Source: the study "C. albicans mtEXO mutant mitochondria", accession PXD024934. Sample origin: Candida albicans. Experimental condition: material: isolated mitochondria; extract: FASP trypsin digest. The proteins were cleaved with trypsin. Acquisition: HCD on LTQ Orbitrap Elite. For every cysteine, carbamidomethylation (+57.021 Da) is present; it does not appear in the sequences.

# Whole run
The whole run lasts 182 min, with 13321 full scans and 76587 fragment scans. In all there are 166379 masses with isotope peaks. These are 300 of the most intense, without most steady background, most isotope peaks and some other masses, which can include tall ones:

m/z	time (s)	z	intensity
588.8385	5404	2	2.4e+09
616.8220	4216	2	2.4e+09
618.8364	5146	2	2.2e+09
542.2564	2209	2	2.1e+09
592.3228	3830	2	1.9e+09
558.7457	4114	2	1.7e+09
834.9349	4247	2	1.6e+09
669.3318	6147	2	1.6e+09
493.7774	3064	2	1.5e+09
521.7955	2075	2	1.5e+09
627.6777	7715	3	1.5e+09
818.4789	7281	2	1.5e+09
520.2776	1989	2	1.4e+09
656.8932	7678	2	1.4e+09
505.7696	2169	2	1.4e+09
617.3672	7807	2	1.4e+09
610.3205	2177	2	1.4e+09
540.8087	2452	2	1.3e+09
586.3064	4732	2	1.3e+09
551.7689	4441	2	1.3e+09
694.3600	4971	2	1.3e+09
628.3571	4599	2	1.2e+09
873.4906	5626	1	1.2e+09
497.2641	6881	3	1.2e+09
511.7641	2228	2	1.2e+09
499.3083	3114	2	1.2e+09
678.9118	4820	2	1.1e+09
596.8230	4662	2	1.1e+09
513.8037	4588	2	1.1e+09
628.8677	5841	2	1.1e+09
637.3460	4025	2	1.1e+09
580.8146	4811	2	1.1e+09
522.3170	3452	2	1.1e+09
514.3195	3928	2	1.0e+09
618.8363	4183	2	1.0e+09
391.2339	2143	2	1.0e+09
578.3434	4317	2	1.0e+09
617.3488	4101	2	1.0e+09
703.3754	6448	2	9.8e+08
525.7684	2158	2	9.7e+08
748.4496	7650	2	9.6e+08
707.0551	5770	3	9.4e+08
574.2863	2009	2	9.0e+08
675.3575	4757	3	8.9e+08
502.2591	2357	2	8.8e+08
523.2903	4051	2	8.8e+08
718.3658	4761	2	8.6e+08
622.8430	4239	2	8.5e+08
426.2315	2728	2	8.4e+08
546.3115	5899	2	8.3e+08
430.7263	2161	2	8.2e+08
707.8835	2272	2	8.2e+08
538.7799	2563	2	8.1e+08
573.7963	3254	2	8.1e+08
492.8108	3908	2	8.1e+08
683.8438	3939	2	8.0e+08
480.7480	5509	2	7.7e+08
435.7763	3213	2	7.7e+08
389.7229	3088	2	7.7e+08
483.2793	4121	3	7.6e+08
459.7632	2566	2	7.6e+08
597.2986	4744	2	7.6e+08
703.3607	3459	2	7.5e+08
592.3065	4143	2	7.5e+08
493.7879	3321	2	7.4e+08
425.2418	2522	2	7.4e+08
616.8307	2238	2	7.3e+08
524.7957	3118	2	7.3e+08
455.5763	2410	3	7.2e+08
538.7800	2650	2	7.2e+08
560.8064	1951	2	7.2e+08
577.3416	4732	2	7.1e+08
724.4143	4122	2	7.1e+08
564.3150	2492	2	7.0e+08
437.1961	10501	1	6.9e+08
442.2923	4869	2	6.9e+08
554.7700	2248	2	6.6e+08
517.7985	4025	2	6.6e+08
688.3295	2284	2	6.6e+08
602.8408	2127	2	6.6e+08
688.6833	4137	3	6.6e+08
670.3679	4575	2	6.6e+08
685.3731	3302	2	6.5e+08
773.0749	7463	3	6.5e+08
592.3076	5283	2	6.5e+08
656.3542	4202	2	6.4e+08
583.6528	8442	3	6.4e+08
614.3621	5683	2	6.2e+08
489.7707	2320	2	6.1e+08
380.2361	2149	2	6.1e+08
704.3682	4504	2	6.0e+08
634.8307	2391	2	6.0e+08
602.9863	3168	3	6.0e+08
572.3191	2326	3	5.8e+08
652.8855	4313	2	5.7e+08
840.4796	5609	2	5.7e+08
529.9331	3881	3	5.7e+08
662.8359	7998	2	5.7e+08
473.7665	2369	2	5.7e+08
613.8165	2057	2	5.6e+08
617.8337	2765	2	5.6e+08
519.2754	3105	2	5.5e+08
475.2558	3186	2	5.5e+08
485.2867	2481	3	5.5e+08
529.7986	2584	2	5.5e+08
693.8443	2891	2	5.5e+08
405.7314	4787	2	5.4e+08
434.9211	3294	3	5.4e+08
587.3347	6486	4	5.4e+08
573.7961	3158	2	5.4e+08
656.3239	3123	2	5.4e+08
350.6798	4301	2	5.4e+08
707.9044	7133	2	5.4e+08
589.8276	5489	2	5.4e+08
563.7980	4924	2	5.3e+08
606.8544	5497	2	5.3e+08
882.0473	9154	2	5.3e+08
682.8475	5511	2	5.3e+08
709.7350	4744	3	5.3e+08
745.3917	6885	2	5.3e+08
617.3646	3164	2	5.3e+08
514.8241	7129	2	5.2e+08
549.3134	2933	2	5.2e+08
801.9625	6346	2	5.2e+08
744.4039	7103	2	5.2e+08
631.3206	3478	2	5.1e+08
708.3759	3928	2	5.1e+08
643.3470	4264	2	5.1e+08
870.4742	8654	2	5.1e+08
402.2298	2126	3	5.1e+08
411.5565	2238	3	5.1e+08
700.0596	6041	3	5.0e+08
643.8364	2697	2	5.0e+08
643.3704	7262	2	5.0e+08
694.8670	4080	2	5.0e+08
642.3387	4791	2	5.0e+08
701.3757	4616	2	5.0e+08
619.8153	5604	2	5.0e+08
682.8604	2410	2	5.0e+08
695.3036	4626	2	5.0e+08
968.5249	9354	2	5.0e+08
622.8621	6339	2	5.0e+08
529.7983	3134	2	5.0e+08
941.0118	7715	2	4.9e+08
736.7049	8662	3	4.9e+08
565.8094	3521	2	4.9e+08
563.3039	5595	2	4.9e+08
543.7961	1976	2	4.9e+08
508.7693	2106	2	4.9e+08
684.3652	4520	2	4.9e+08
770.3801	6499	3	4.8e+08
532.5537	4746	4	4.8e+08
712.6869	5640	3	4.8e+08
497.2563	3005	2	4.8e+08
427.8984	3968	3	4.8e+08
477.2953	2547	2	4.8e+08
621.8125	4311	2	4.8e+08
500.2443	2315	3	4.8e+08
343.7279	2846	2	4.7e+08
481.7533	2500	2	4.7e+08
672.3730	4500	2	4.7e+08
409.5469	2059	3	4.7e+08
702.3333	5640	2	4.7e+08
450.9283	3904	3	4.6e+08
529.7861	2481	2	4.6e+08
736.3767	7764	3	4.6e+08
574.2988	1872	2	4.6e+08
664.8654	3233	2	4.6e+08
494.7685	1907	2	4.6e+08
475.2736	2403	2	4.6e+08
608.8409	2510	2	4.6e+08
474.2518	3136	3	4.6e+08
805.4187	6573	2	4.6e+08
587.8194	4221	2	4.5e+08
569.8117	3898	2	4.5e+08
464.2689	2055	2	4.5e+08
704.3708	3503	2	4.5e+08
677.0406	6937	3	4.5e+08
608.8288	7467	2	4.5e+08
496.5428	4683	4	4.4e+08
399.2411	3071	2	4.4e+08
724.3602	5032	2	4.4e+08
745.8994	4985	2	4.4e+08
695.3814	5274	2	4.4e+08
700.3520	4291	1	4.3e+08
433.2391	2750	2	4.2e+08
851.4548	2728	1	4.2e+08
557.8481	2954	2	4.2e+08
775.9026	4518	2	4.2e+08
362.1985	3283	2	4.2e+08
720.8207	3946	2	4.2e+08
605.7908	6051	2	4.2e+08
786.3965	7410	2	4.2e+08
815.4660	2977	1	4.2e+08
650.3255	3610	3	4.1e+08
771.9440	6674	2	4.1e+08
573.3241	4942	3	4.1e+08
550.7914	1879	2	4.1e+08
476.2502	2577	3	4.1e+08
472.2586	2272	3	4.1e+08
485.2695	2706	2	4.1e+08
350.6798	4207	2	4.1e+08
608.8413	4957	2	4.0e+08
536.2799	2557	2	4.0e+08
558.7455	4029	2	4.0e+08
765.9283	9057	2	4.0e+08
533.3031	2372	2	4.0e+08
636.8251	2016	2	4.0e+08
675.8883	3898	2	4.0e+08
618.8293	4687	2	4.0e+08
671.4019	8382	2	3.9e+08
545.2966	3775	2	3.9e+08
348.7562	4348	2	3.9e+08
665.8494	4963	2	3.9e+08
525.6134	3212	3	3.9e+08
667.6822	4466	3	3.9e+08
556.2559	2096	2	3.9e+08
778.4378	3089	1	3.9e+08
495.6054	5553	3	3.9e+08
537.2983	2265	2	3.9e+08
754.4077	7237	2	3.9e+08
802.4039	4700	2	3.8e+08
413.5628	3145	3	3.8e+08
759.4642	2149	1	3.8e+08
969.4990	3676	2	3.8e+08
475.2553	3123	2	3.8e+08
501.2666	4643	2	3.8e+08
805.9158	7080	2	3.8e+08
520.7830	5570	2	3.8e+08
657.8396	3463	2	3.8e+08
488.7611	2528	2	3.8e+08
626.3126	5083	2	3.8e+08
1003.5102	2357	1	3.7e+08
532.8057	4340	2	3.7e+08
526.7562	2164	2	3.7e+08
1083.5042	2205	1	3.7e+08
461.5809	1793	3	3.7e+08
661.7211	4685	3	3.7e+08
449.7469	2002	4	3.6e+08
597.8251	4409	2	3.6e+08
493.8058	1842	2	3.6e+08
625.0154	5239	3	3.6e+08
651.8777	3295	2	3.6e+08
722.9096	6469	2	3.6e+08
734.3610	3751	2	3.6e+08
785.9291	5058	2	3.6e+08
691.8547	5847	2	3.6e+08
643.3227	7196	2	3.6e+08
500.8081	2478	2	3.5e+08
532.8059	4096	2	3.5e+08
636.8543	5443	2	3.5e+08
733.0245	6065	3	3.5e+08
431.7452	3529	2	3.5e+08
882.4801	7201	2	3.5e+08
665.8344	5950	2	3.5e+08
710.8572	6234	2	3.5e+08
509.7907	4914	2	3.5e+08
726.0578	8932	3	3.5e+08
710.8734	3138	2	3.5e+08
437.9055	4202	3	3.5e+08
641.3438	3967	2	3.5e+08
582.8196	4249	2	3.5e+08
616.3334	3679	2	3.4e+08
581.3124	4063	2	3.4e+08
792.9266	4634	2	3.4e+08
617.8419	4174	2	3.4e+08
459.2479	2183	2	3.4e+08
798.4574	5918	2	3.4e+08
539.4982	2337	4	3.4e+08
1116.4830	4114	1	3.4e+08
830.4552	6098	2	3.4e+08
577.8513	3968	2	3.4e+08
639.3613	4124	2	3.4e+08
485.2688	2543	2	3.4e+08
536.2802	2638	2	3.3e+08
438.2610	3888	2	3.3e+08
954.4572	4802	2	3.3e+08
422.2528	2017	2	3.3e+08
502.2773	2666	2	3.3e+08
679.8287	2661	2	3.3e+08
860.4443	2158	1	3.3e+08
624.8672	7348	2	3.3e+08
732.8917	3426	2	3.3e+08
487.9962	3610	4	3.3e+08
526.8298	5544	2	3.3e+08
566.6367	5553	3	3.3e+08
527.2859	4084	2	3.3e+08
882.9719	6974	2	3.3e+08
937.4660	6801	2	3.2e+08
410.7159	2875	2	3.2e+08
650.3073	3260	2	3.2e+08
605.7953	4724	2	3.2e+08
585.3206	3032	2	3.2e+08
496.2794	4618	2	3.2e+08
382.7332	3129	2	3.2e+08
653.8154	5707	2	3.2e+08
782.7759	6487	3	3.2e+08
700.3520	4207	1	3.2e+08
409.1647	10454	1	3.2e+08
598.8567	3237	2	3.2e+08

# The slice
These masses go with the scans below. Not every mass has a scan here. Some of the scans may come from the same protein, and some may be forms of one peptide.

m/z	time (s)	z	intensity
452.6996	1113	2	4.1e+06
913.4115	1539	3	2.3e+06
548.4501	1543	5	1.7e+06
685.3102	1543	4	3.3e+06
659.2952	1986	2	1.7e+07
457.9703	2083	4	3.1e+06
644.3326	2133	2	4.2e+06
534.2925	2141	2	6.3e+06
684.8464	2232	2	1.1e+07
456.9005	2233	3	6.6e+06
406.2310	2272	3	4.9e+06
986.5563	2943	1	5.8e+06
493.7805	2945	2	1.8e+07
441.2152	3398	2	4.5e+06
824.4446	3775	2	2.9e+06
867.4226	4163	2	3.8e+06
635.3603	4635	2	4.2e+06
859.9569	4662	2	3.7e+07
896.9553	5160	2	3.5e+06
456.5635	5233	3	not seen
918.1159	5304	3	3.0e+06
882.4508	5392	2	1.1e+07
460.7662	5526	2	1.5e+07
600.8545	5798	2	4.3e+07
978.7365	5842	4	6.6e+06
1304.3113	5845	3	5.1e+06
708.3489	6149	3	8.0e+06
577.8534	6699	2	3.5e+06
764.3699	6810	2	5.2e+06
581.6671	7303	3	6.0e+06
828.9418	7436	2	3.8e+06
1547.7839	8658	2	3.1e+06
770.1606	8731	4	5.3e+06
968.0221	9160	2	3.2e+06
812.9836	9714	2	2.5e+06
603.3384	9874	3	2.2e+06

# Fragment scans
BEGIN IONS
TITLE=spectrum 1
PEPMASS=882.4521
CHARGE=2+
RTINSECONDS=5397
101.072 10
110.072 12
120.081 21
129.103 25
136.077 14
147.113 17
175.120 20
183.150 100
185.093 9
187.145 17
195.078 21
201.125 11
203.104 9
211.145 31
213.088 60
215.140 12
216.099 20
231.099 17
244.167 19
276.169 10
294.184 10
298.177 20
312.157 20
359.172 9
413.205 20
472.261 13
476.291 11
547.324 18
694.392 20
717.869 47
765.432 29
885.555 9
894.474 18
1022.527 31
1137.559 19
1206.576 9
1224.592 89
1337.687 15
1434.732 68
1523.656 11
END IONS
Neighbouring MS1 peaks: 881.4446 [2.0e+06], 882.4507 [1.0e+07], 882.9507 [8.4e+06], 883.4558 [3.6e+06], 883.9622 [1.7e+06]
What it could be:
1. ETVPISDQEAFATVTR - 0.99
Peak assignments: 175.120 [y(1)] | 276.169 [y(2)] | 547.324 [y(5)] | 694.392 [y(6)] | 765.432 [y(7)] | 894.474 [y(8)] | 1022.527 [y(9)] | 1137.559 [y(10)] | 1224.592 [y(11)] | 1337.687 [y(12)] | 1434.732 [y(13)] | 717.869 [y(13)++] | 231.099 [b(2)] | 1206.576 [y(11)-H2O] | 213.088 [b(2)-H2O] | 312.157 [b(3)-H2O] | 203.104 [a(2)] | 183.150 [internal-PI-CO] | 201.125 [internal-TV] | 211.145 [internal-PI] | 298.177 [internal-TVP] | 413.205 [internal-PISD] | 101.072 [imm. Q] | 120.081 [imm. F]

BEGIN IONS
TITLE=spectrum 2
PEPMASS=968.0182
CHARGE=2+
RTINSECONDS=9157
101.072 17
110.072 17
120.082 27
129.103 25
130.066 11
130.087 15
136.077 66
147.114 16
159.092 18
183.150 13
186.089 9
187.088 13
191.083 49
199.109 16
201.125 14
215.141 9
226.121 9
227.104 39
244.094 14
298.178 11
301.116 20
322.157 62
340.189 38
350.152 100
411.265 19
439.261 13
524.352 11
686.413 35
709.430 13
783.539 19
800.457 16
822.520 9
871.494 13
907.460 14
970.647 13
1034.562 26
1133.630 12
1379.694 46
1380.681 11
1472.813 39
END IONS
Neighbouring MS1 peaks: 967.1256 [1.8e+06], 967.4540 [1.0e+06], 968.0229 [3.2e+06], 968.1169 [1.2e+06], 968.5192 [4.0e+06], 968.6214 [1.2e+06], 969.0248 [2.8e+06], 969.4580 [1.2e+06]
What it could be:
1. YWIPELVYANPSLLEK - 0.99
Peak assignments: 147.114 [y(1)] | 686.413 [y(6)] | 800.457 [y(7)] | 871.494 [y(8)] | 1034.562 [y(9)] | 1133.630 [y(10)] | 1472.813 [y(13)] | 350.152 [b(2)] | 129.103 [y(1)-H2O] | 130.087 [y(1)-NH3] | 322.157 [a(2)] | 186.089 [internal-AN] | 199.109 [internal-PE-CO] | 201.125 [internal-SL] | 227.104 [internal-PE] | 298.178 [internal-PSL] | 340.189 [internal-IPE] | 411.265 [internal-PSLL] | 439.261 [internal-PELV] | 136.077 [imm. Y] | 159.092 [imm. W]

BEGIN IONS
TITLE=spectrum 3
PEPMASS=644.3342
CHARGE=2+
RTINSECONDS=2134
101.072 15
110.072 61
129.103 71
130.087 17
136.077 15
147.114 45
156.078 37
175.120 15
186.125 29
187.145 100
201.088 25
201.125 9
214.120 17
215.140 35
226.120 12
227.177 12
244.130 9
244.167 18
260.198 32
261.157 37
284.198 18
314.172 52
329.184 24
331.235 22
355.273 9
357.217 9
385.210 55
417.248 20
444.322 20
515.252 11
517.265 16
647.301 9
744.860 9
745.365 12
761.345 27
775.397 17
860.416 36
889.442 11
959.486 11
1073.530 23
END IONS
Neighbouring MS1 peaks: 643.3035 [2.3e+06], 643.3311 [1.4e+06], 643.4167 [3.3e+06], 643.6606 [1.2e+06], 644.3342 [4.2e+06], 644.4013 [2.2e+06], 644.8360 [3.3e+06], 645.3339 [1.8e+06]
What it could be:
1. TLNVVNDQQEK - 0.99
Peak assignments: 147.114 [y(1)] | 647.301 [y(5)] | 761.345 [y(6)] | 860.416 [y(7)] | 959.486 [y(8)] | 1073.530 [y(9)] | 215.140 [b(2)] | 329.184 [b(3)] | 129.103 [y(1)-H2O] | 130.087 [y(1)-NH3] | 515.252 [y(4)-NH3] | 187.145 [a(2)] | 101.072 [imm. Q]

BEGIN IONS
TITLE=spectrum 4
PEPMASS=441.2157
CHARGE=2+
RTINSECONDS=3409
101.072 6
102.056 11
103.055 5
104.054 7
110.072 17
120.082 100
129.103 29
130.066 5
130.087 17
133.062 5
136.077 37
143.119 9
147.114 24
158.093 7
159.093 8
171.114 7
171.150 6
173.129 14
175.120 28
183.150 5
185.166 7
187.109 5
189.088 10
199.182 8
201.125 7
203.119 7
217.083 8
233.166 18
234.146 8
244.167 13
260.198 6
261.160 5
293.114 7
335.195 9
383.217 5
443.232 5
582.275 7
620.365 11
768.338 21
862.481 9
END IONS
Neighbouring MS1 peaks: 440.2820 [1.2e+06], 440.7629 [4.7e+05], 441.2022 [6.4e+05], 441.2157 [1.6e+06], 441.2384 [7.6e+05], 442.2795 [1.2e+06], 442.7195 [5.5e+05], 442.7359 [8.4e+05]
What it could be:
1. IGEMFER - 0.98
Peak assignments: 175.120 [y(1)] | 582.275 [y(4)] | 768.338 [y(6)] | 171.114 [b(2)] | 158.093 [y(1)-NH3] | 143.119 [a(2)] | 102.056 [imm. E] | 104.054 [imm. M] | 120.082 [imm. F]

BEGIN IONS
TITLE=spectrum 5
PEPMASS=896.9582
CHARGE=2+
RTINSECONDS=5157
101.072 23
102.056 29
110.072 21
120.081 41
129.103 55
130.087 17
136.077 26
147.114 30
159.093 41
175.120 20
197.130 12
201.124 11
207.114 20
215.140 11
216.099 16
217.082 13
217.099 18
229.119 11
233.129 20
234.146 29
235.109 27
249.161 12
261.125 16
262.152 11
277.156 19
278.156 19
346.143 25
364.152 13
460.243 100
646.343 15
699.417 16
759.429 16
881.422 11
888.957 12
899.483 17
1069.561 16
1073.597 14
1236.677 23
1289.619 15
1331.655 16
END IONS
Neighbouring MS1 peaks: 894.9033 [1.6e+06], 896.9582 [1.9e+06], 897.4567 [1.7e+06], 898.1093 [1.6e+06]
What it could be:
1. FSEVDSNAAIISVPESK - 0.90
Peak assignments: 147.114 [y(1)] | 234.146 [y(2)] | 460.243 [y(4)] | 646.343 [y(6)] | 759.429 [y(7)] | 235.109 [b(2)] | 364.152 [b(3)] | 129.103 [y(1)-H2O] | 130.087 [y(1)-NH3] | 217.099 [b(2)-H2O] | 346.143 [b(3)-H2O] | 207.114 [a(2)] | 197.130 [internal-VP] | 201.124 [internal-IS] | 217.082 [internal-SE] | 229.119 [internal-EV] | 102.056 [imm. E] | 120.081 [imm. F]

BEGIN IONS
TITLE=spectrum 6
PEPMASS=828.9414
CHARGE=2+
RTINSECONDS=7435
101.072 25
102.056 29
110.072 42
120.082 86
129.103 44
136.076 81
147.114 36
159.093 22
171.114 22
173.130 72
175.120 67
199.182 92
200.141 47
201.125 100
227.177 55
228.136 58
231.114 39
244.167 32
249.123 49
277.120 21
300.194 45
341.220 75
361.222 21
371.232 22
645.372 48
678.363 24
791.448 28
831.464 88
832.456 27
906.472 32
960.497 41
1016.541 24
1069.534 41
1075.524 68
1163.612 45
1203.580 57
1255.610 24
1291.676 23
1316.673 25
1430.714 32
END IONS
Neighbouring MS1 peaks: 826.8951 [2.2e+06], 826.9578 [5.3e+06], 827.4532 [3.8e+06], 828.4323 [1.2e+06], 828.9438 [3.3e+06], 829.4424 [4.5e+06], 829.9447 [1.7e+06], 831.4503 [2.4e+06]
What it could be:
1. LINLQDEWGNLSVR - 0.99
Peak assignments: 175.120 [y(1)] | 361.222 [y(3)] | 645.372 [y(6)] | 960.497 [y(8)] | 1075.524 [y(9)] | 1203.580 [y(10)] | 1316.673 [y(11)] | 1430.714 [y(12)] | 227.177 [b(2)] | 341.220 [b(3)] | 1069.534 [b(9)] | 199.182 [a(2)] | 173.130 [internal-LS-CO] | 200.141 [internal-IN-CO] | 201.125 [internal-LS] | 228.136 [internal-IN] | 300.194 [internal-LSV] | 101.072 [imm. Q] | 102.056 [imm. E] | 159.093 [imm. W]

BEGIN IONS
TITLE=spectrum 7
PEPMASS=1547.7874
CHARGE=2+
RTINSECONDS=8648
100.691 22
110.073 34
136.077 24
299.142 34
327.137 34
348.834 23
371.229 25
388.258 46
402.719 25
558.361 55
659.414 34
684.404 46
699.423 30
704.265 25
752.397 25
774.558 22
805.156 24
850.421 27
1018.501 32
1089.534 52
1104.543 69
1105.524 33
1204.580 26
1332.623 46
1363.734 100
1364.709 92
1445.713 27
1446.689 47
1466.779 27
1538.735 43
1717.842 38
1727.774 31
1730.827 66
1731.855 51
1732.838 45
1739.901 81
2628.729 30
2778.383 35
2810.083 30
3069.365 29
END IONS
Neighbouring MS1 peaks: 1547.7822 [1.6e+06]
What it could be:
1. YYLQALEHANEIGLDPLSDEYTGIQLK as its M+1 isotope - 0.90
Peak assignments: 388.258 [y(3)] | 558.361 [y(5)] | 659.414 [y(6)] | 1363.734 [y(12)] | 327.137 [b(2)] | 752.397 [b(6)] | 1018.501 [b(8)] | 1089.534 [b(9)] | 1332.623 [b(11)] | 1445.713 [b(12)] | 1730.827 [b(15)] | 371.229 [y(3)-NH3] | 299.142 [a(2)] | 1538.735 [parent-NH3++] | 110.073 [imm. H] | 136.077 [imm. Y]

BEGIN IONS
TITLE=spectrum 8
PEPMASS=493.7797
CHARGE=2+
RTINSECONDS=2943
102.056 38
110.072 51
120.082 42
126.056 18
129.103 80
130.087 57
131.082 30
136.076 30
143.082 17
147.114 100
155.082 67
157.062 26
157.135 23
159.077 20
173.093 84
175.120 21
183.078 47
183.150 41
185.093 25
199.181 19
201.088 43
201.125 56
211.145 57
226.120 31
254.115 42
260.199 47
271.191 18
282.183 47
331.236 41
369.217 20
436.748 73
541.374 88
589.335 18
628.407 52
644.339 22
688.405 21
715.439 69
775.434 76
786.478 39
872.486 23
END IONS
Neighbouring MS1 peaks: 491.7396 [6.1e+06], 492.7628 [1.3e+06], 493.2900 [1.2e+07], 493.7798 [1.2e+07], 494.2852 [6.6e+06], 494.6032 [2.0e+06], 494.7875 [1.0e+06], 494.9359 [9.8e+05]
What it could be:
1. EAASSPLALK - 0.99
Peak assignments: 147.114 [y(1)] | 260.199 [y(2)] | 331.236 [y(3)] | 541.374 [y(5)] | 271.191 [y(5)++] | 628.407 [y(6)] | 715.439 [y(7)] | 786.478 [y(8)] | 201.088 [b(2)] | 129.103 [y(1)-H2O] | 130.087 [y(1)-NH3] | 183.078 [b(2)-H2O] | 254.115 [b(3)-H2O] | 102.056 [a(1)] | 173.093 [a(2)] | 131.082 [internal-AS-CO] | 143.082 [internal-AA] | 159.077 [internal-AS] | 185.093 [internal-SP] | 282.183 [internal-PLA] | 369.217 [internal-SPLA]
Another precursor seems to contribute: LPSVNNTIK, 2+, precursor 493.29. Ions: 211.145 [b(2)] | 589.335 [y(5)] | 688.405 [y(6)] | 775.434 [y(7)] | 872.486 [y(8)]

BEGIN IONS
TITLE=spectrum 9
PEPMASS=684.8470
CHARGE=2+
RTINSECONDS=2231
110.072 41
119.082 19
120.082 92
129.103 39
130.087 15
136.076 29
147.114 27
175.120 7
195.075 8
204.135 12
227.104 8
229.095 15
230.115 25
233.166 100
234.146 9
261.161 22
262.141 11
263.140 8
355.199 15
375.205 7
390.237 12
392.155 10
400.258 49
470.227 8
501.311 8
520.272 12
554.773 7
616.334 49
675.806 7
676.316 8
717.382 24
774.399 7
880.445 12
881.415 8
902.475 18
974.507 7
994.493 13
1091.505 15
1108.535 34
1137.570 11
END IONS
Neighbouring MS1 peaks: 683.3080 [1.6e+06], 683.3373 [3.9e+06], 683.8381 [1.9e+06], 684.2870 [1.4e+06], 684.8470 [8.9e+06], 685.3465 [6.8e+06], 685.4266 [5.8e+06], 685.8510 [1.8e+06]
What it could be:
1. FINNYTPEKDK - 0.99
Peak assignments: 147.114 [y(1)] | 262.141 [y(2)] | 390.237 [y(3)] | 616.334 [y(5)] | 717.382 [y(6)] | 880.445 [y(7)] | 994.493 [y(8)] | 1108.535 [y(9)] | 554.773 [y(9)++] | 261.161 [b(2)] | 375.205 [b(3)] | 129.103 [y(1)-H2O] | 130.087 [y(1)-NH3] | 1091.505 [y(9)-NH3] | 233.166 [a(2)] | 227.104 [internal-PE] | 229.095 [internal-NN] | 355.199 [internal-PEK] | 470.227 [internal-PEKD] | 120.082 [imm. F] | 136.076 [imm. Y]

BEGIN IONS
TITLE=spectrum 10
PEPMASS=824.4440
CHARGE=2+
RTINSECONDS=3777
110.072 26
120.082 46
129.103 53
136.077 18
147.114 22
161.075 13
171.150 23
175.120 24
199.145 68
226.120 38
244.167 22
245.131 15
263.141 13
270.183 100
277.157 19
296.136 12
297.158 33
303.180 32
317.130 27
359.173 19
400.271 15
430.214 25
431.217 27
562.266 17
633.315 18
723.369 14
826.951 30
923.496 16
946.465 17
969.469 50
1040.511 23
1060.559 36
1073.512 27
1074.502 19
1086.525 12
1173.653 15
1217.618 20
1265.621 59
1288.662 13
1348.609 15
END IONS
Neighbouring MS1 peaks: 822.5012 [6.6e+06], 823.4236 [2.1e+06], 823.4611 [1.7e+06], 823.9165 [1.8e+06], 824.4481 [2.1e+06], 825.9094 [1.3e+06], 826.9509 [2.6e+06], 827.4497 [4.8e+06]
What it could be:
1. VVALPQAPGEENQAPK - 0.90
Peak assignments: 147.114 [y(1)] | 244.167 [y(2)] | 969.469 [y(9)] | 1040.511 [y(10)] | 1265.621 [y(12)] | 633.315 [y(12)++] | 199.145 [b(2)] | 270.183 [b(3)] | 129.103 [y(1)-H2O] | 171.150 [a(2)] | 226.120 [internal-APG] | 297.158 [internal-PQA]

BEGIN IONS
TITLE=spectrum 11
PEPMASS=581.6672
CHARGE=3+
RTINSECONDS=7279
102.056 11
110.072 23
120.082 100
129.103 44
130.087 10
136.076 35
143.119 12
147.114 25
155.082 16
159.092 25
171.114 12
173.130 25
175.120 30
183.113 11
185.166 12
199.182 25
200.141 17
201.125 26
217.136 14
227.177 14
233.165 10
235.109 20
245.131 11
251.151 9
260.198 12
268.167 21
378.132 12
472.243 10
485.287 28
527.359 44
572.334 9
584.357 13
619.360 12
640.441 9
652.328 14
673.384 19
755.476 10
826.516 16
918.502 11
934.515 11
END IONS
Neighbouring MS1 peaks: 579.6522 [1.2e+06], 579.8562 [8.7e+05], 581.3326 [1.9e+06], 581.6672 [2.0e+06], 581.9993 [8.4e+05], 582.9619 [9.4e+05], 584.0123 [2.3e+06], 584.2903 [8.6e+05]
What it could be: no reliable match

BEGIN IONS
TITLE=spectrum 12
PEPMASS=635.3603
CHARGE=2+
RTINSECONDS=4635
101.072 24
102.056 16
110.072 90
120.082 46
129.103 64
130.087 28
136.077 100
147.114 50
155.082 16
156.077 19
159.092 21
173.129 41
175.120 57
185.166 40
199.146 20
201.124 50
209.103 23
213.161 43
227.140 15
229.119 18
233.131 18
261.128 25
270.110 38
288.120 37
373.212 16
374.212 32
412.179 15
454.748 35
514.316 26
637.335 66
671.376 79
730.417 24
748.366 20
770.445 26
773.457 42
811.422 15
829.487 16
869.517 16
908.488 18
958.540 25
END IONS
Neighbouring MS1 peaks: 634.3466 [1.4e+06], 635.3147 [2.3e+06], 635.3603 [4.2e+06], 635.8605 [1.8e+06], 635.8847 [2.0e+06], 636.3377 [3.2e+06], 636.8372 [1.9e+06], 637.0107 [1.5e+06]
What it could be:
1. ATDIVVPGAGELK - 0.90
Peak assignments: 147.114 [y(1)] | 671.376 [y(7)] | 770.445 [y(8)] | 869.517 [y(9)] | 288.120 [b(3)] | 129.103 [y(1)-H2O] | 130.087 [y(1)-NH3] | 155.082 [b(2)-H2O] | 270.110 [b(3)-H2O] | 102.056 [imm. E]

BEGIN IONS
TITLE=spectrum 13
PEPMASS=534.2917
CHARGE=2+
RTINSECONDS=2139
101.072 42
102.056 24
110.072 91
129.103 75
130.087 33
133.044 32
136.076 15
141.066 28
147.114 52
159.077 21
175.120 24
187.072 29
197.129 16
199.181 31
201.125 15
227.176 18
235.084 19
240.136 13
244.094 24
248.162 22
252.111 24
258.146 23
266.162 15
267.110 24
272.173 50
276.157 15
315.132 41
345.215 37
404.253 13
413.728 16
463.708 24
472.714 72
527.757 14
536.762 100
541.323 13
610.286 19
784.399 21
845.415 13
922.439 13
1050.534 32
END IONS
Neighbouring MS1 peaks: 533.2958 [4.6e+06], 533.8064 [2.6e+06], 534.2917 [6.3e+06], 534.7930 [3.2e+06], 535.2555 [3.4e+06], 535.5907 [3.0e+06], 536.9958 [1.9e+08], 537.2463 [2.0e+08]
What it could be:
1. HETELIPTK - 0.99
Peak assignments: 147.114 [y(1)] | 248.162 [y(2)] | 345.215 [y(3)] | 267.110 [b(2)] | 610.286 [b(5)] | 129.103 [y(1)-H2O] | 130.087 [y(1)-NH3] | 102.056 [imm. E] | 110.072 [imm. H]

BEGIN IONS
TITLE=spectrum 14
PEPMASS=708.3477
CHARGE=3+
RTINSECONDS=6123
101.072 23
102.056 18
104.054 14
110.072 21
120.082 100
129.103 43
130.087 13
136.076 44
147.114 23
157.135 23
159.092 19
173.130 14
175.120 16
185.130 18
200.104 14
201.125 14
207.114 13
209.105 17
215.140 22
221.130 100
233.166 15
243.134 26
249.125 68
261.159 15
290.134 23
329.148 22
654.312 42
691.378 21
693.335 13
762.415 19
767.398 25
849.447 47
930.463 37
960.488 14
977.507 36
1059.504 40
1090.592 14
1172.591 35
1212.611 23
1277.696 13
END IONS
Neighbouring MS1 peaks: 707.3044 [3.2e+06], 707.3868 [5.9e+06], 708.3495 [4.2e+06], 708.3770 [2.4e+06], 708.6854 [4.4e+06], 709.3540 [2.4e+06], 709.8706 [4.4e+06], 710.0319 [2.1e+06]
What it could be:
1. FSELSGIEYDQLLESHQK - 0.60
2. SDMYTDSETNEVKFTKVK as its M+1 isotope - 0.05
Peak assignments for the leading candidate: 147.114 [y(1)] | 129.103 [y(1)-H2O] | 130.087 [y(1)-NH3] | 207.114 [a(2)] | 101.072 [imm. Q] | 102.056 [imm. E] | 110.072 [imm. H] | 120.082 [imm. F] | 136.076 [imm. Y]

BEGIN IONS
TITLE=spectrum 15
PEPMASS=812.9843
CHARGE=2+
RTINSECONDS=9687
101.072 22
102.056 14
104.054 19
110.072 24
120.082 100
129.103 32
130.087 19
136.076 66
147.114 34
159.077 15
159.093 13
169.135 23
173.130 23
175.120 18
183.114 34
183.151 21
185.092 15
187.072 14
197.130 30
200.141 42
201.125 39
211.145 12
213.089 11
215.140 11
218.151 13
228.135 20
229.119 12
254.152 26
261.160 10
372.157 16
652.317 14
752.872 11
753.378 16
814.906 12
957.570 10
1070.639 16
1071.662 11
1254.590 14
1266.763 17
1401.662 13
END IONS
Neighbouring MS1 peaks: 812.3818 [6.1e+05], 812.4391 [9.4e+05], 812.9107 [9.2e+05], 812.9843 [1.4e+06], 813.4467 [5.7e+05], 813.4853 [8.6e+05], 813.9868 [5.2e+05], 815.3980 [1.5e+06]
What it could be:
1. LSASPVLDEVLLAVAK - 0.90
Peak assignments: 147.114 [y(1)] | 218.151 [y(2)] | 957.570 [y(9)] | 1070.639 [y(10)] | 1266.763 [y(12)] | 201.125 [b(2)] | 129.103 [y(1)-H2O] | 130.087 [y(1)-NH3] | 200.141 [y(2)-H2O] | 183.114 [b(2)-H2O] | 254.152 [b(3)-H2O] | 173.130 [a(2)] | 102.056 [imm. E]

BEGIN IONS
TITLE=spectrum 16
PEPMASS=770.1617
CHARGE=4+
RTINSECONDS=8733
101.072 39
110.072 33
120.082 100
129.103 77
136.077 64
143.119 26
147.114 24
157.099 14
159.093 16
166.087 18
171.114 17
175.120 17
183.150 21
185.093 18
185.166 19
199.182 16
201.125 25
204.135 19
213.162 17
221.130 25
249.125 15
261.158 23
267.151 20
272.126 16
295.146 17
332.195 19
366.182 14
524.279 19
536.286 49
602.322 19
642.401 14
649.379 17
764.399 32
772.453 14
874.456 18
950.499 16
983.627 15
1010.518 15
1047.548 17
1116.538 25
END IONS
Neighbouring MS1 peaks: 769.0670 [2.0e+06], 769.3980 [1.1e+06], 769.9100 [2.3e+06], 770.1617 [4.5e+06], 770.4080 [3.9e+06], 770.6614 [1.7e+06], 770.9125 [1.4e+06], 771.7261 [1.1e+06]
What it could be:
1. IKPLGSGSDYTVYLDHLGIPSVDLGFAGGK as its M+1 isotope - 0.90
Peak assignments: 147.114 [y(1)] | 204.135 [y(2)] | 261.158 [y(3)] | 332.195 [y(4)] | 536.286 [y(6)] | 764.399 [y(8)] | 950.499 [y(10)] | 1047.548 [y(11)] | 524.279 [y(11)++] | 129.103 [y(1)-H2O] | 143.119 [internal-LG-CO] | 157.099 [internal-PS-CO] | 171.114 [internal-LG] | 185.093 [internal-PS] | 201.125 [internal-TV] | 366.182 [internal-LDH] | 110.072 [imm. H] | 120.082 [imm. F] | 136.077 [imm. Y]

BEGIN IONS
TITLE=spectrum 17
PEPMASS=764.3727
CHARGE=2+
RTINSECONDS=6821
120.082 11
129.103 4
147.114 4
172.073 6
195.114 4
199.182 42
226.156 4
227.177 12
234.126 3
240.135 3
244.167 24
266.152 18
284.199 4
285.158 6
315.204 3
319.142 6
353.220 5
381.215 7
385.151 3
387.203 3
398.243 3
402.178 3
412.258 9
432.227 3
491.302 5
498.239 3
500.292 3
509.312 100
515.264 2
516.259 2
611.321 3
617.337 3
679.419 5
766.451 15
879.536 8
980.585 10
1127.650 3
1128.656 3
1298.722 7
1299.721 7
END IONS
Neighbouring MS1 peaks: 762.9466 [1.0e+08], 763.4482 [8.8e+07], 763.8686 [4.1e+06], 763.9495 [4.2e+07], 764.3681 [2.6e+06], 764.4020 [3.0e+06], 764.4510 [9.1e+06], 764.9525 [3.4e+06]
What it could be:
1. SCDYGTLLPMIEK as its M+1 isotope - 0.35
Peak assignments: 147.114 [y(1)] | 617.337 [y(5)] | 129.103 [y(1)-H2O]

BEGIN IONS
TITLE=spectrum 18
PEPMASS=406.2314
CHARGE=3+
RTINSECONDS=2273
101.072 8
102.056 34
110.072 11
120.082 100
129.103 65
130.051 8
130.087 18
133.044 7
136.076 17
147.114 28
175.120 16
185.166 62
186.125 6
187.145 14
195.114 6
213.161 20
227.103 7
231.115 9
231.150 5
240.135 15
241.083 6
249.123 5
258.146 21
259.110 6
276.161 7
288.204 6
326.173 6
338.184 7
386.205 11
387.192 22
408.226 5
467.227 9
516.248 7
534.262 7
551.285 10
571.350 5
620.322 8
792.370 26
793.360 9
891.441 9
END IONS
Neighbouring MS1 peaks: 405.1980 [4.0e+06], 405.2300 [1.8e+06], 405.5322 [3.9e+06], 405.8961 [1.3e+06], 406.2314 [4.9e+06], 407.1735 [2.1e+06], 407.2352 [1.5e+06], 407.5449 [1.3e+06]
What it could be:
1. GKLDETPEVVK as its M+2 isotope - 0.70
Peak assignments: 147.114 [y(1)] | 571.350 [y(5)] | 186.125 [b(2)] | 129.103 [y(1)-H2O] | 130.087 [y(1)-NH3] | 102.056 [imm. E]

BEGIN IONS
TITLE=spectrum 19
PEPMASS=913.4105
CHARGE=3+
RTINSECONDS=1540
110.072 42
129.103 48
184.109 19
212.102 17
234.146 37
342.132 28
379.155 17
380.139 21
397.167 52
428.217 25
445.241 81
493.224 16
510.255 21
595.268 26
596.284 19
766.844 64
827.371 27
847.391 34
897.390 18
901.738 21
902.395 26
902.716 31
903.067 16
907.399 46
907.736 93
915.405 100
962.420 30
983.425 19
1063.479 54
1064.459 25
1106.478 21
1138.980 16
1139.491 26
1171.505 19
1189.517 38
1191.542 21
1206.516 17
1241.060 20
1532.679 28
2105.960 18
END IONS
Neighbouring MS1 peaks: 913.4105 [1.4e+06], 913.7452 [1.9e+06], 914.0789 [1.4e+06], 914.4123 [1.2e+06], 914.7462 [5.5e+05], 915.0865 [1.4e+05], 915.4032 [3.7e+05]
What it could be:
1. QMHLQHSETNPEDKTDSNSNPNSK - 0.90
Peak assignments: 234.146 [y(2)] | 445.241 [y(4)] | 847.391 [y(8)] | 962.420 [y(9)] | 1063.479 [y(10)] | 1191.542 [y(11)] | 596.284 [y(11)++] | 1532.679 [y(14)] | 766.844 [y(14)++] | 1171.505 [y(21)++] | 397.167 [b(3)] | 510.255 [b(4)] | 1206.516 [b(10)] | 129.103 [y(1)-H2O] | 428.217 [y(4)-NH3] | 1106.478 [y(20)-NH3++] | 379.155 [b(3)-H2O] | 380.139 [b(3)-NH3] | 493.224 [b(4)-NH3] | 1189.517 [b(10)-NH3] | 595.268 [b(10)-NH3++] | 1138.980 [b(20)-NH3++] | 907.399 [parent-H2O+++] | 907.736 [parent-NH3+++] | 184.109 [internal-NP-CO] | 212.102 [internal-NP] | 342.132 [internal-PED] | 110.072 [imm. H] | 1139.491 [b(20)-NH3++ 13C]

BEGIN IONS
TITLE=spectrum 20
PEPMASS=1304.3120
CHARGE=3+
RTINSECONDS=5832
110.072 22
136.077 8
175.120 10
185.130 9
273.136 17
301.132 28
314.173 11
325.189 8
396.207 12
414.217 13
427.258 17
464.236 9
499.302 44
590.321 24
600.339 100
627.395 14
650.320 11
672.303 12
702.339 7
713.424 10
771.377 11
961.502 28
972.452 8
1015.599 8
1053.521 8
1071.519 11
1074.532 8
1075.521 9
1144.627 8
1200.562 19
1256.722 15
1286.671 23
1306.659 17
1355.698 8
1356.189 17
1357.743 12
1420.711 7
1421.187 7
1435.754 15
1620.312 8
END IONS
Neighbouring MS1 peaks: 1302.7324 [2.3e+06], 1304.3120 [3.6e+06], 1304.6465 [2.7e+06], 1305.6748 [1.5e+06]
What it could be:
1. HYIEEVNSVEPIEEEQQQEEINVESSTIKPINR as its M+1 isotope - 0.30
2. HYIEEVNSVEPIEEEQ[Deamidated]QQEEINVESSTIKPINR - 0.20
3. HYIEEVNSVEPIEEEQQQ[Deamidated]EEINVESSTIKPINR - 0.20
4. HYIEEVNSVEPIEEEQQ[Deamidated]QEEINVESSTIKPINR - 0.20
Peak assignments for the leading candidate: 175.120 [y(1)] | 499.302 [y(4)] | 627.395 [y(5)] | 1015.599 [y(9)] | 1144.627 [y(10)] | 1357.743 [y(12)] | 1355.698 [y(23)++] | 301.132 [b(2)] | 414.217 [b(3)] | 672.303 [b(5)] | 771.377 [b(6)] | 972.452 [b(8)] | 1071.519 [b(9)] | 1200.562 [b(10)] | 396.207 [b(3)-H2O] | 1053.521 [b(9)-H2O] | 273.136 [a(2)] | 325.189 [internal-PIN] | 110.072 [imm. H] | 136.077 [imm. Y] | 1356.189 [y(23)++ 13C]

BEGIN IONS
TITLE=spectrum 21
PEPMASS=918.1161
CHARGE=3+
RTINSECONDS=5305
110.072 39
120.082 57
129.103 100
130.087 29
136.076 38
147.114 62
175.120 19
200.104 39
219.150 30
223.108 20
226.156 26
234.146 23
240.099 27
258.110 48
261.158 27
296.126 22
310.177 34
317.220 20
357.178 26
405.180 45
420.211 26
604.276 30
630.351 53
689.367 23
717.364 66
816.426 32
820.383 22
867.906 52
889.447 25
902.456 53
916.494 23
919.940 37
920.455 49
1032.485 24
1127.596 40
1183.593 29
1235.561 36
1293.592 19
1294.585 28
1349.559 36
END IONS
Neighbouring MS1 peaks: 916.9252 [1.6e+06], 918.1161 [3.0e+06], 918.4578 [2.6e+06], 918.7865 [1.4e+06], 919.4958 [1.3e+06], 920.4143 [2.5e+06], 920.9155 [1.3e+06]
What it could be: no peptide assigned

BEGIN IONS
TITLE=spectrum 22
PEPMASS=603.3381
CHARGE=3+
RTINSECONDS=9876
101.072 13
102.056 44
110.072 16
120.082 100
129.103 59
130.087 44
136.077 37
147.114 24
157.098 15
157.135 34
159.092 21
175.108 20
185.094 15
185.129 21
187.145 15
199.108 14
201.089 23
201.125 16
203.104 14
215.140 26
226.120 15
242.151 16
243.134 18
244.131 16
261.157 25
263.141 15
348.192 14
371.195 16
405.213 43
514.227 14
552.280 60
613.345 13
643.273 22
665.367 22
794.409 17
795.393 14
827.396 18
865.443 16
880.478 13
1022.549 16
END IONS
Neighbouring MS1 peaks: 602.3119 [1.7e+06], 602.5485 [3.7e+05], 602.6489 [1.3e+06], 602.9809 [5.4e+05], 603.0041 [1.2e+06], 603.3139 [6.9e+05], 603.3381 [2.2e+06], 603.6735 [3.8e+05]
What it could be:
1. TTLQELVAATFDKLEK as its M+1 isotope - 0.80
Peak assignments: 147.114 [y(1)] | 880.478 [y(7)] | 1022.549 [y(9)] | 203.104 [b(2)] | 129.103 [y(1)-H2O] | 130.087 [y(1)-NH3] | 185.094 [b(2)-H2O] | 175.108 [a(2)] | 226.120 [internal-AAT-H2O] | 242.151 [internal-VAA] | 244.131 [internal-AAT] | 371.195 [internal-LQE] | 101.072 [imm. Q] | 102.056 [imm. E] | 120.082 [imm. F]

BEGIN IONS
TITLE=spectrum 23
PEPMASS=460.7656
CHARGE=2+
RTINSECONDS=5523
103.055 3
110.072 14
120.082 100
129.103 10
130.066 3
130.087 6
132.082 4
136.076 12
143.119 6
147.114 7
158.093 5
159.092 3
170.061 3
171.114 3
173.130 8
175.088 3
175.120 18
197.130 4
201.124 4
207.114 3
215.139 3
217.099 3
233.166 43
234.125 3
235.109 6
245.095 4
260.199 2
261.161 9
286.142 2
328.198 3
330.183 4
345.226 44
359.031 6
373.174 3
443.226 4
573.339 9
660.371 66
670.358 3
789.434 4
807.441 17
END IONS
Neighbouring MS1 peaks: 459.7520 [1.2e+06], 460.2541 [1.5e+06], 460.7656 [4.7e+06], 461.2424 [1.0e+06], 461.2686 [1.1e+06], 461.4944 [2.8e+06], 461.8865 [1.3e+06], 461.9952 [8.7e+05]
What it could be:
1. LFSIDGIR - 0.98
Peak assignments: 175.120 [y(1)] | 345.226 [y(3)] | 573.339 [y(5)] | 660.371 [y(6)] | 807.441 [y(7)] | 261.161 [b(2)] | 158.093 [y(1)-NH3] | 328.198 [y(3)-NH3] | 443.226 [y(4)-NH3] | 789.434 [y(7)-H2O] | 330.183 [b(3)-H2O] | 233.166 [a(2)] | 143.119 [internal-GI-CO] | 171.114 [internal-GI] | 173.130 [internal-SI-CO] | 201.124 [internal-SI] | 207.114 [internal-FS-CO] | 217.099 [internal-FS-H2O] | 235.109 [internal-FS] | 286.142 [internal-IDG] | 373.174 [internal-SIDG] | 120.082 [imm. F]

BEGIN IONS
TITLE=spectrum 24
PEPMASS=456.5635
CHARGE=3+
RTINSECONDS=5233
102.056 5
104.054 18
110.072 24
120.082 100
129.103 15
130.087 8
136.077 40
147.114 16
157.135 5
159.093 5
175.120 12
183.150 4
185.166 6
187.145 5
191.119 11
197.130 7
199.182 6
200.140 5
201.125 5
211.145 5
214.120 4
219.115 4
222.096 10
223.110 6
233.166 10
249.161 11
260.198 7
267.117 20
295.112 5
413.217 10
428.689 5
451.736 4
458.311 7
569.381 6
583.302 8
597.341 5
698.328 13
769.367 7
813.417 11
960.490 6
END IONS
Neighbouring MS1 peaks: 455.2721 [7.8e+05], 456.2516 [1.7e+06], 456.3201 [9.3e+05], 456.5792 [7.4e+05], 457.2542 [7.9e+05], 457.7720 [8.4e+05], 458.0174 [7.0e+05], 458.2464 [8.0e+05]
What it could be:
1. MYLFSEALHEK - 0.99
Peak assignments: 147.114 [y(1)] | 413.217 [y(3)] | 597.341 [y(5)] | 813.417 [y(7)] | 960.490 [y(8)] | 295.112 [b(2)] | 129.103 [y(1)-H2O] | 130.087 [y(1)-NH3] | 267.117 [a(2)] | 102.056 [imm. E] | 104.054 [imm. M] | 110.072 [imm. H] | 120.082 [imm. F] | 136.077 [imm. Y]

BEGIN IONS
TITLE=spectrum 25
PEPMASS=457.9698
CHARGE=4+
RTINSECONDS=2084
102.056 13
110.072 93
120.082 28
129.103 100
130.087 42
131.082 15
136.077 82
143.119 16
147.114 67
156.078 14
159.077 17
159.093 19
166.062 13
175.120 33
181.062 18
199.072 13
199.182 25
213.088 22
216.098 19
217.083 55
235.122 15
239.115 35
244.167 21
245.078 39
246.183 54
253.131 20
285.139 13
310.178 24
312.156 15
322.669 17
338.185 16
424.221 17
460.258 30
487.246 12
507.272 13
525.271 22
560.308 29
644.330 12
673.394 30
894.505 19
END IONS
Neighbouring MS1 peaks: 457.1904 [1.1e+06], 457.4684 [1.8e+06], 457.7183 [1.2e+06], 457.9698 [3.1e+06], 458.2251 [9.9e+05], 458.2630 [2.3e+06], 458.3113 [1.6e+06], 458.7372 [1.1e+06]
What it could be:
1. THVHWKPDDDATNYK as its M+2 isotope - 0.90
Peak assignments: 147.114 [y(1)] | 310.178 [y(2)] | 424.221 [y(3)] | 525.271 [y(4)] | 239.115 [b(2)] | 338.185 [b(3)] | 129.103 [y(1)-H2O] | 130.087 [y(1)-NH3] | 110.072 [imm. H] | 136.077 [imm. Y] | 159.093 [imm. W]

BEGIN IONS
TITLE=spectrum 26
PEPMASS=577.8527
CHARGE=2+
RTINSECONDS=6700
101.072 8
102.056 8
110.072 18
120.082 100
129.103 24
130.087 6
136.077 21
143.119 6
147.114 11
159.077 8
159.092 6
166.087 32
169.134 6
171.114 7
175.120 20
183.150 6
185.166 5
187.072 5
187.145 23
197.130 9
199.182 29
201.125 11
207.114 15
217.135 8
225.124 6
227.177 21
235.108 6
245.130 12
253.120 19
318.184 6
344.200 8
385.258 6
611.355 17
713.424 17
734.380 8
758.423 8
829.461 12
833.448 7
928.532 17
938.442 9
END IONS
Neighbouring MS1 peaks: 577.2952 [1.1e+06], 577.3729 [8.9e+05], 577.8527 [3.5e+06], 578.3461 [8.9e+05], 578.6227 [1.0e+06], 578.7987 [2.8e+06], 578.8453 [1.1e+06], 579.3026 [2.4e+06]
What it could be:
1. IIVAFPEPLR - 0.99
Peak assignments: 175.120 [y(1)] | 385.258 [y(3)] | 611.355 [y(5)] | 758.423 [y(6)] | 829.461 [y(7)] | 928.532 [y(8)] | 227.177 [b(2)] | 199.182 [a(2)] | 143.119 [internal-VA-CO] | 171.114 [internal-VA] | 217.135 [internal-FP-CO] | 245.130 [internal-FP] | 318.184 [internal-VAF] | 102.056 [imm. E] | 120.082 [imm. F]

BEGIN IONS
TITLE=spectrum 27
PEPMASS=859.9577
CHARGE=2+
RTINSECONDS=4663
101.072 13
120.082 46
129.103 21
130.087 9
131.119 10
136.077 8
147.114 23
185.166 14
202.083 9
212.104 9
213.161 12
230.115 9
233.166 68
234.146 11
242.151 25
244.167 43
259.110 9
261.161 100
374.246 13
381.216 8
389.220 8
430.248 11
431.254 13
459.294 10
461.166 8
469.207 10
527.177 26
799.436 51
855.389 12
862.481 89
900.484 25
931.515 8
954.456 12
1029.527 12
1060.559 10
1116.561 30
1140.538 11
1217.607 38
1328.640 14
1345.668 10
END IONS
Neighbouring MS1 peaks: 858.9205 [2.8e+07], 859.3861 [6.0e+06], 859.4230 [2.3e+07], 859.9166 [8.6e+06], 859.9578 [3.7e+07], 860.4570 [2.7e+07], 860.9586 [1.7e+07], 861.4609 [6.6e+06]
What it could be:
1. LFIQTSETPNEQALK - 0.99
Peak assignments: 147.114 [y(1)] | 459.294 [y(4)] | 799.436 [y(7)] | 900.484 [y(8)] | 1029.527 [y(9)] | 1116.561 [y(10)] | 1217.607 [y(11)] | 1345.668 [y(12)] | 261.161 [b(2)] | 374.246 [b(3)] | 129.103 [y(1)-H2O] | 130.087 [y(1)-NH3] | 1328.640 [y(12)-NH3] | 233.166 [a(2)] | 212.104 [internal-PN] | 230.115 [internal-QT] | 242.151 [internal-IQ] | 389.220 [internal-FIQ] | 469.207 [internal-PNEQ] | 101.072 [imm. Q] | 120.082 [imm. F]

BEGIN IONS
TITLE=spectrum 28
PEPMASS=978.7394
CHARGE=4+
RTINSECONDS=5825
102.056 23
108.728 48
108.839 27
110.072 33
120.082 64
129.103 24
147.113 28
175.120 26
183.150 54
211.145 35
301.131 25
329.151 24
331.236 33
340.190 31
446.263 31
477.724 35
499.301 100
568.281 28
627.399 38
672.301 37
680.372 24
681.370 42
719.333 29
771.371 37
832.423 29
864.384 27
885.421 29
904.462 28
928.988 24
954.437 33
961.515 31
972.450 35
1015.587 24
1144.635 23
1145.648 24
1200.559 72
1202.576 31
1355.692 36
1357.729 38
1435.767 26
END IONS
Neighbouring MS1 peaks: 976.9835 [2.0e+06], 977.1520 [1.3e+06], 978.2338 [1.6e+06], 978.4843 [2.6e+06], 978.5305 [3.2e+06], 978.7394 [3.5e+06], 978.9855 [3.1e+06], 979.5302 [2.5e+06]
What it could be:
1. HYIEEVNSVEPIEEEQQQEEINVESSTIKPINR as its M+2 isotope - 0.90
Peak assignments: 175.120 [y(1)] | 499.301 [y(4)] | 627.399 [y(5)] | 1015.587 [y(9)] | 1144.635 [y(10)] | 1357.729 [y(12)] | 928.988 [y(16)++] | 1355.692 [y(23)++] | 301.131 [b(2)] | 672.301 [b(5)] | 771.371 [b(6)] | 885.421 [b(7)] | 972.450 [b(8)] | 1200.559 [b(10)] | 954.437 [b(8)-H2O] | 477.724 [b(8)-H2O++] | 183.150 [internal-PI-CO] | 211.145 [internal-PI] | 340.190 [internal-EPI] | 102.056 [imm. E] | 110.072 [imm. H] | 1145.648 [y(10) 13C]

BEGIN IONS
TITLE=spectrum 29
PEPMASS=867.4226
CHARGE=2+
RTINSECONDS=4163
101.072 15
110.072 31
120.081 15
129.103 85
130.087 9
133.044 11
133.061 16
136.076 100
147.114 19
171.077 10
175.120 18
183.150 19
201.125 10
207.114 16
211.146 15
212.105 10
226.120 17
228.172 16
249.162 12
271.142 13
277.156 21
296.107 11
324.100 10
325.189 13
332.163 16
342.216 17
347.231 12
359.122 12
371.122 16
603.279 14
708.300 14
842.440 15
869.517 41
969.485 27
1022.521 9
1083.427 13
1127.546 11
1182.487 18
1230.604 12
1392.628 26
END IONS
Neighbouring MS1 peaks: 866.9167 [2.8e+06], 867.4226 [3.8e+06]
What it could be:
1. VKNPIVEMDGDEMTR - 0.90
Peak assignments: 175.120 [y(1)] | 708.300 [y(6)] | 1083.427 [y(9)] | 1182.487 [y(10)] | 1392.628 [y(12)] | 228.172 [b(2)] | 342.216 [b(3)] | 211.146 [b(2)-NH3] | 325.189 [b(3)-NH3]

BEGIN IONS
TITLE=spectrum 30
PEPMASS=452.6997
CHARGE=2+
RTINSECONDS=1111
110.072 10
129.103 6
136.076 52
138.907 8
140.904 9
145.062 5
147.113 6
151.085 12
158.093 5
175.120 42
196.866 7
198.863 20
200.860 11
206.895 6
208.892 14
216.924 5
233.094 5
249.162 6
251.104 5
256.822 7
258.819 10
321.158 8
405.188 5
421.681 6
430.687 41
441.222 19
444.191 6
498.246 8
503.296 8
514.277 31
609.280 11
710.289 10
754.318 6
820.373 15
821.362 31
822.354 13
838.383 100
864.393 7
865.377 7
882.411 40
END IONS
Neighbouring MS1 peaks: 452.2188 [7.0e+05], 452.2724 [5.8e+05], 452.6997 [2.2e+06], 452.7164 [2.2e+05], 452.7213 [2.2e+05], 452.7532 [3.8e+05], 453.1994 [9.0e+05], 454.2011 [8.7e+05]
What it could be:
1. YDQGM[Oxidation]FK - 0.40
Peak assignments: 147.113 [y(1)] | 441.222 [y(3)] | 498.246 [y(4)] | 129.103 [y(1)-H2O] | 609.280 [y(5)-NH3] | 251.104 [a(2)] | 444.191 [parent-NH3++] | 136.076 [imm. Y]

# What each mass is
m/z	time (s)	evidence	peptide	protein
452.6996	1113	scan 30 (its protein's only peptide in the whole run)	YDQGM[Oxidation]FK (only a guess)	HGC1, if the peptide is right (rests on one peptide)
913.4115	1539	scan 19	QMHLQHSETNPEDKTDSNSNPNSK	Mitochondrial inner membrane i-AAA protease supercomplex subunit MGR3 (A0A1D8PSL1)
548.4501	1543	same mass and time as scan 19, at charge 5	QMHLQHSETNPEDKTDSNSNPNSK	Mitochondrial inner membrane i-AAA protease supercomplex subunit MGR3 (A0A1D8PSL1)
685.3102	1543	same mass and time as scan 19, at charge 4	QMHLQHSETNPEDKTDSNSNPNSK	Mitochondrial inner membrane i-AAA protease supercomplex subunit MGR3 (A0A1D8PSL1)
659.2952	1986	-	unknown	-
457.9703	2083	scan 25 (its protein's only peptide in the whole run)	THVHWKPDDDATNYK as its M+2 isotope	Mitochondrial distribution and morphology protein 31 (Q5AI66) (rests on one peptide)
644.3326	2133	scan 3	TLNVVNDQQEK	Uncharacterized protein (A0A1D8PP60)
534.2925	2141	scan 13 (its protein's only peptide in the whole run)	HETELIPTK	Mitochondrial distribution and morphology protein 31 (Q5AI66) (rests on one peptide)
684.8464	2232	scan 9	FINNYTPEKDK	Uncharacterized protein (A0A1D8PP60)
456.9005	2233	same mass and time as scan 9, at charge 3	FINNYTPEKDK	Uncharacterized protein (A0A1D8PP60)
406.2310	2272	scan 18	GKLDETPEVVK as its M+2 isotope (uncertain)	IDP2, if the peptide is right
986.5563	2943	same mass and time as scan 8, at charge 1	EAASSPLALK	Scaffold protein Nfu/NifU N-terminal domain-containing protein (Q59N44)
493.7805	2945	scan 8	EAASSPLALK	Scaffold protein Nfu/NifU N-terminal domain-containing protein (Q59N44)
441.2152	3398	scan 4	IGEMFER	Mitochondrial inner membrane i-AAA protease supercomplex subunit MGR3 (A0A1D8PSL1)
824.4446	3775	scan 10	VVALPQAPGEENQAPK	RSC9
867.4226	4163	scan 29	VKNPIVEMDGDEMTR	IDP2
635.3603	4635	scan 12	ATDIVVPGAGELK	IDP2
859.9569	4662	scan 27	LFIQTSETPNEQALK	Scaffold protein Nfu/NifU N-terminal domain-containing protein (Q59N44)
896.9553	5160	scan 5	FSEVDSNAAIISVPESK	Uncharacterized protein (A0A1D8PP60)
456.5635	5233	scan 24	MYLFSEALHEK	RSC9
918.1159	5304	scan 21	unknown	-
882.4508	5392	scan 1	ETVPISDQEAFATVTR	Mitochondrial inner membrane i-AAA protease supercomplex subunit MGR3 (A0A1D8PSL1)
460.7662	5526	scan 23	LFSIDGIR	Scaffold protein Nfu/NifU N-terminal domain-containing protein (Q59N44)
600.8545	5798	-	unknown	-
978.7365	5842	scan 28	HYIEEVNSVEPIEEEQQQEEINVESSTIKPINR as its M+2 isotope	Scaffold protein Nfu/NifU N-terminal domain-containing protein (Q59N44)
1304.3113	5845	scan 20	HYIEEVNSVEPIEEEQQQEEINVESSTIKPINR as its M+1 isotope (only a guess)	Scaffold protein Nfu/NifU N-terminal domain-containing protein (Q59N44), if the peptide is right
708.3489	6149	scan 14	FSELSGIEYDQLLESHQK (uncertain)	Mitochondrial inner membrane i-AAA protease supercomplex subunit MGR3 (A0A1D8PSL1), if the peptide is right
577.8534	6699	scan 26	IIVAFPEPLR	RSC9
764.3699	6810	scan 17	SCDYGTLLPMIEK as its M+1 isotope (only a guess)	Mitochondrial inner membrane i-AAA protease supercomplex subunit MGR3 (A0A1D8PSL1), if the peptide is right
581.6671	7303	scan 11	unknown	-
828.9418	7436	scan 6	LINLQDEWGNLSVR	Uncharacterized protein (A0A1D8PP60)
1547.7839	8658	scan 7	YYLQALEHANEIGLDPLSDEYTGIQLK as its M+1 isotope	Mitochondrial inner membrane i-AAA protease supercomplex subunit MGR3 (A0A1D8PSL1)
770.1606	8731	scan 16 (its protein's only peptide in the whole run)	IKPLGSGSDYTVYLDHLGIPSVDLGFAGGK as its M+1 isotope	VPS70 (rests on one peptide)
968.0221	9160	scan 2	YWIPELVYANPSLLEK	RSC9
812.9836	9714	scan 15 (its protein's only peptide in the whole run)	LSASPVLDEVLLAVAK	VPS70 (rests on one peptide)
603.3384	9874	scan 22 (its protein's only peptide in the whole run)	TTLQELVAATFDKLEK as its M+1 isotope (uncertain)	VPS70, if the peptide is right (rests on one peptide)

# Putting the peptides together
- Scans 1, 4, 7 and 19: 4 peptides of Mitochondrial inner membrane i-AAA protease supercomplex subunit MGR3 (CAALFM_CR03860CA, A0A1D8PSL1). These scans cover residues 112-145, 385-408 and 416-431 of its 554 residues. Scans 14 and 17 may belong here too.
- Scans 2, 10, 24 and 26: 4 peptides of RFX-type winged-helix domain-containing protein (RSC9, Q5AA11). These scans cover residues 308-318, 398-407, 479-494 and 607-622 of its 634 residues.
- Scans 3, 5, 6 and 9: 4 peptides of Uncharacterized protein (CAALFM_C505200CA, A0A1D8PP60). These scans cover residues 164-174, 256-272, 376-389 and 396-406 of its 434 residues.
- Scans 8, 23, 27 and 28: 4 peptides of Scaffold protein Nfu/NifU N-terminal domain-containing protein (CAALFM_CR07670WA, Q59N44). These scans cover residues 32-46, 67-84 and 214-246 of its 262 residues. Scan 20 may belong here too.
- Scans 12 and 29: 2 peptides of Isocitrate dehydrogenase [NADP] (IDP2, A0A1D8PS79). These scans cover residues 9-23 and 144-156 of its 412 residues. Scan 18 may belong here too.
- Scans 13 and 25: 2 peptides of Mitochondrial distribution and morphology protein 31 (CAALFM_C102960CA, Q5AI66). These scans cover residues 76-84 and 278-292 of its 595 residues.
- Scans 15 and 16: 2 peptides of Zinc metalloprotease (VPS70, A0A1D8PQI1). These scans cover residues 448-463 and 486-515 of its 767 residues. Scan 22 may belong here too.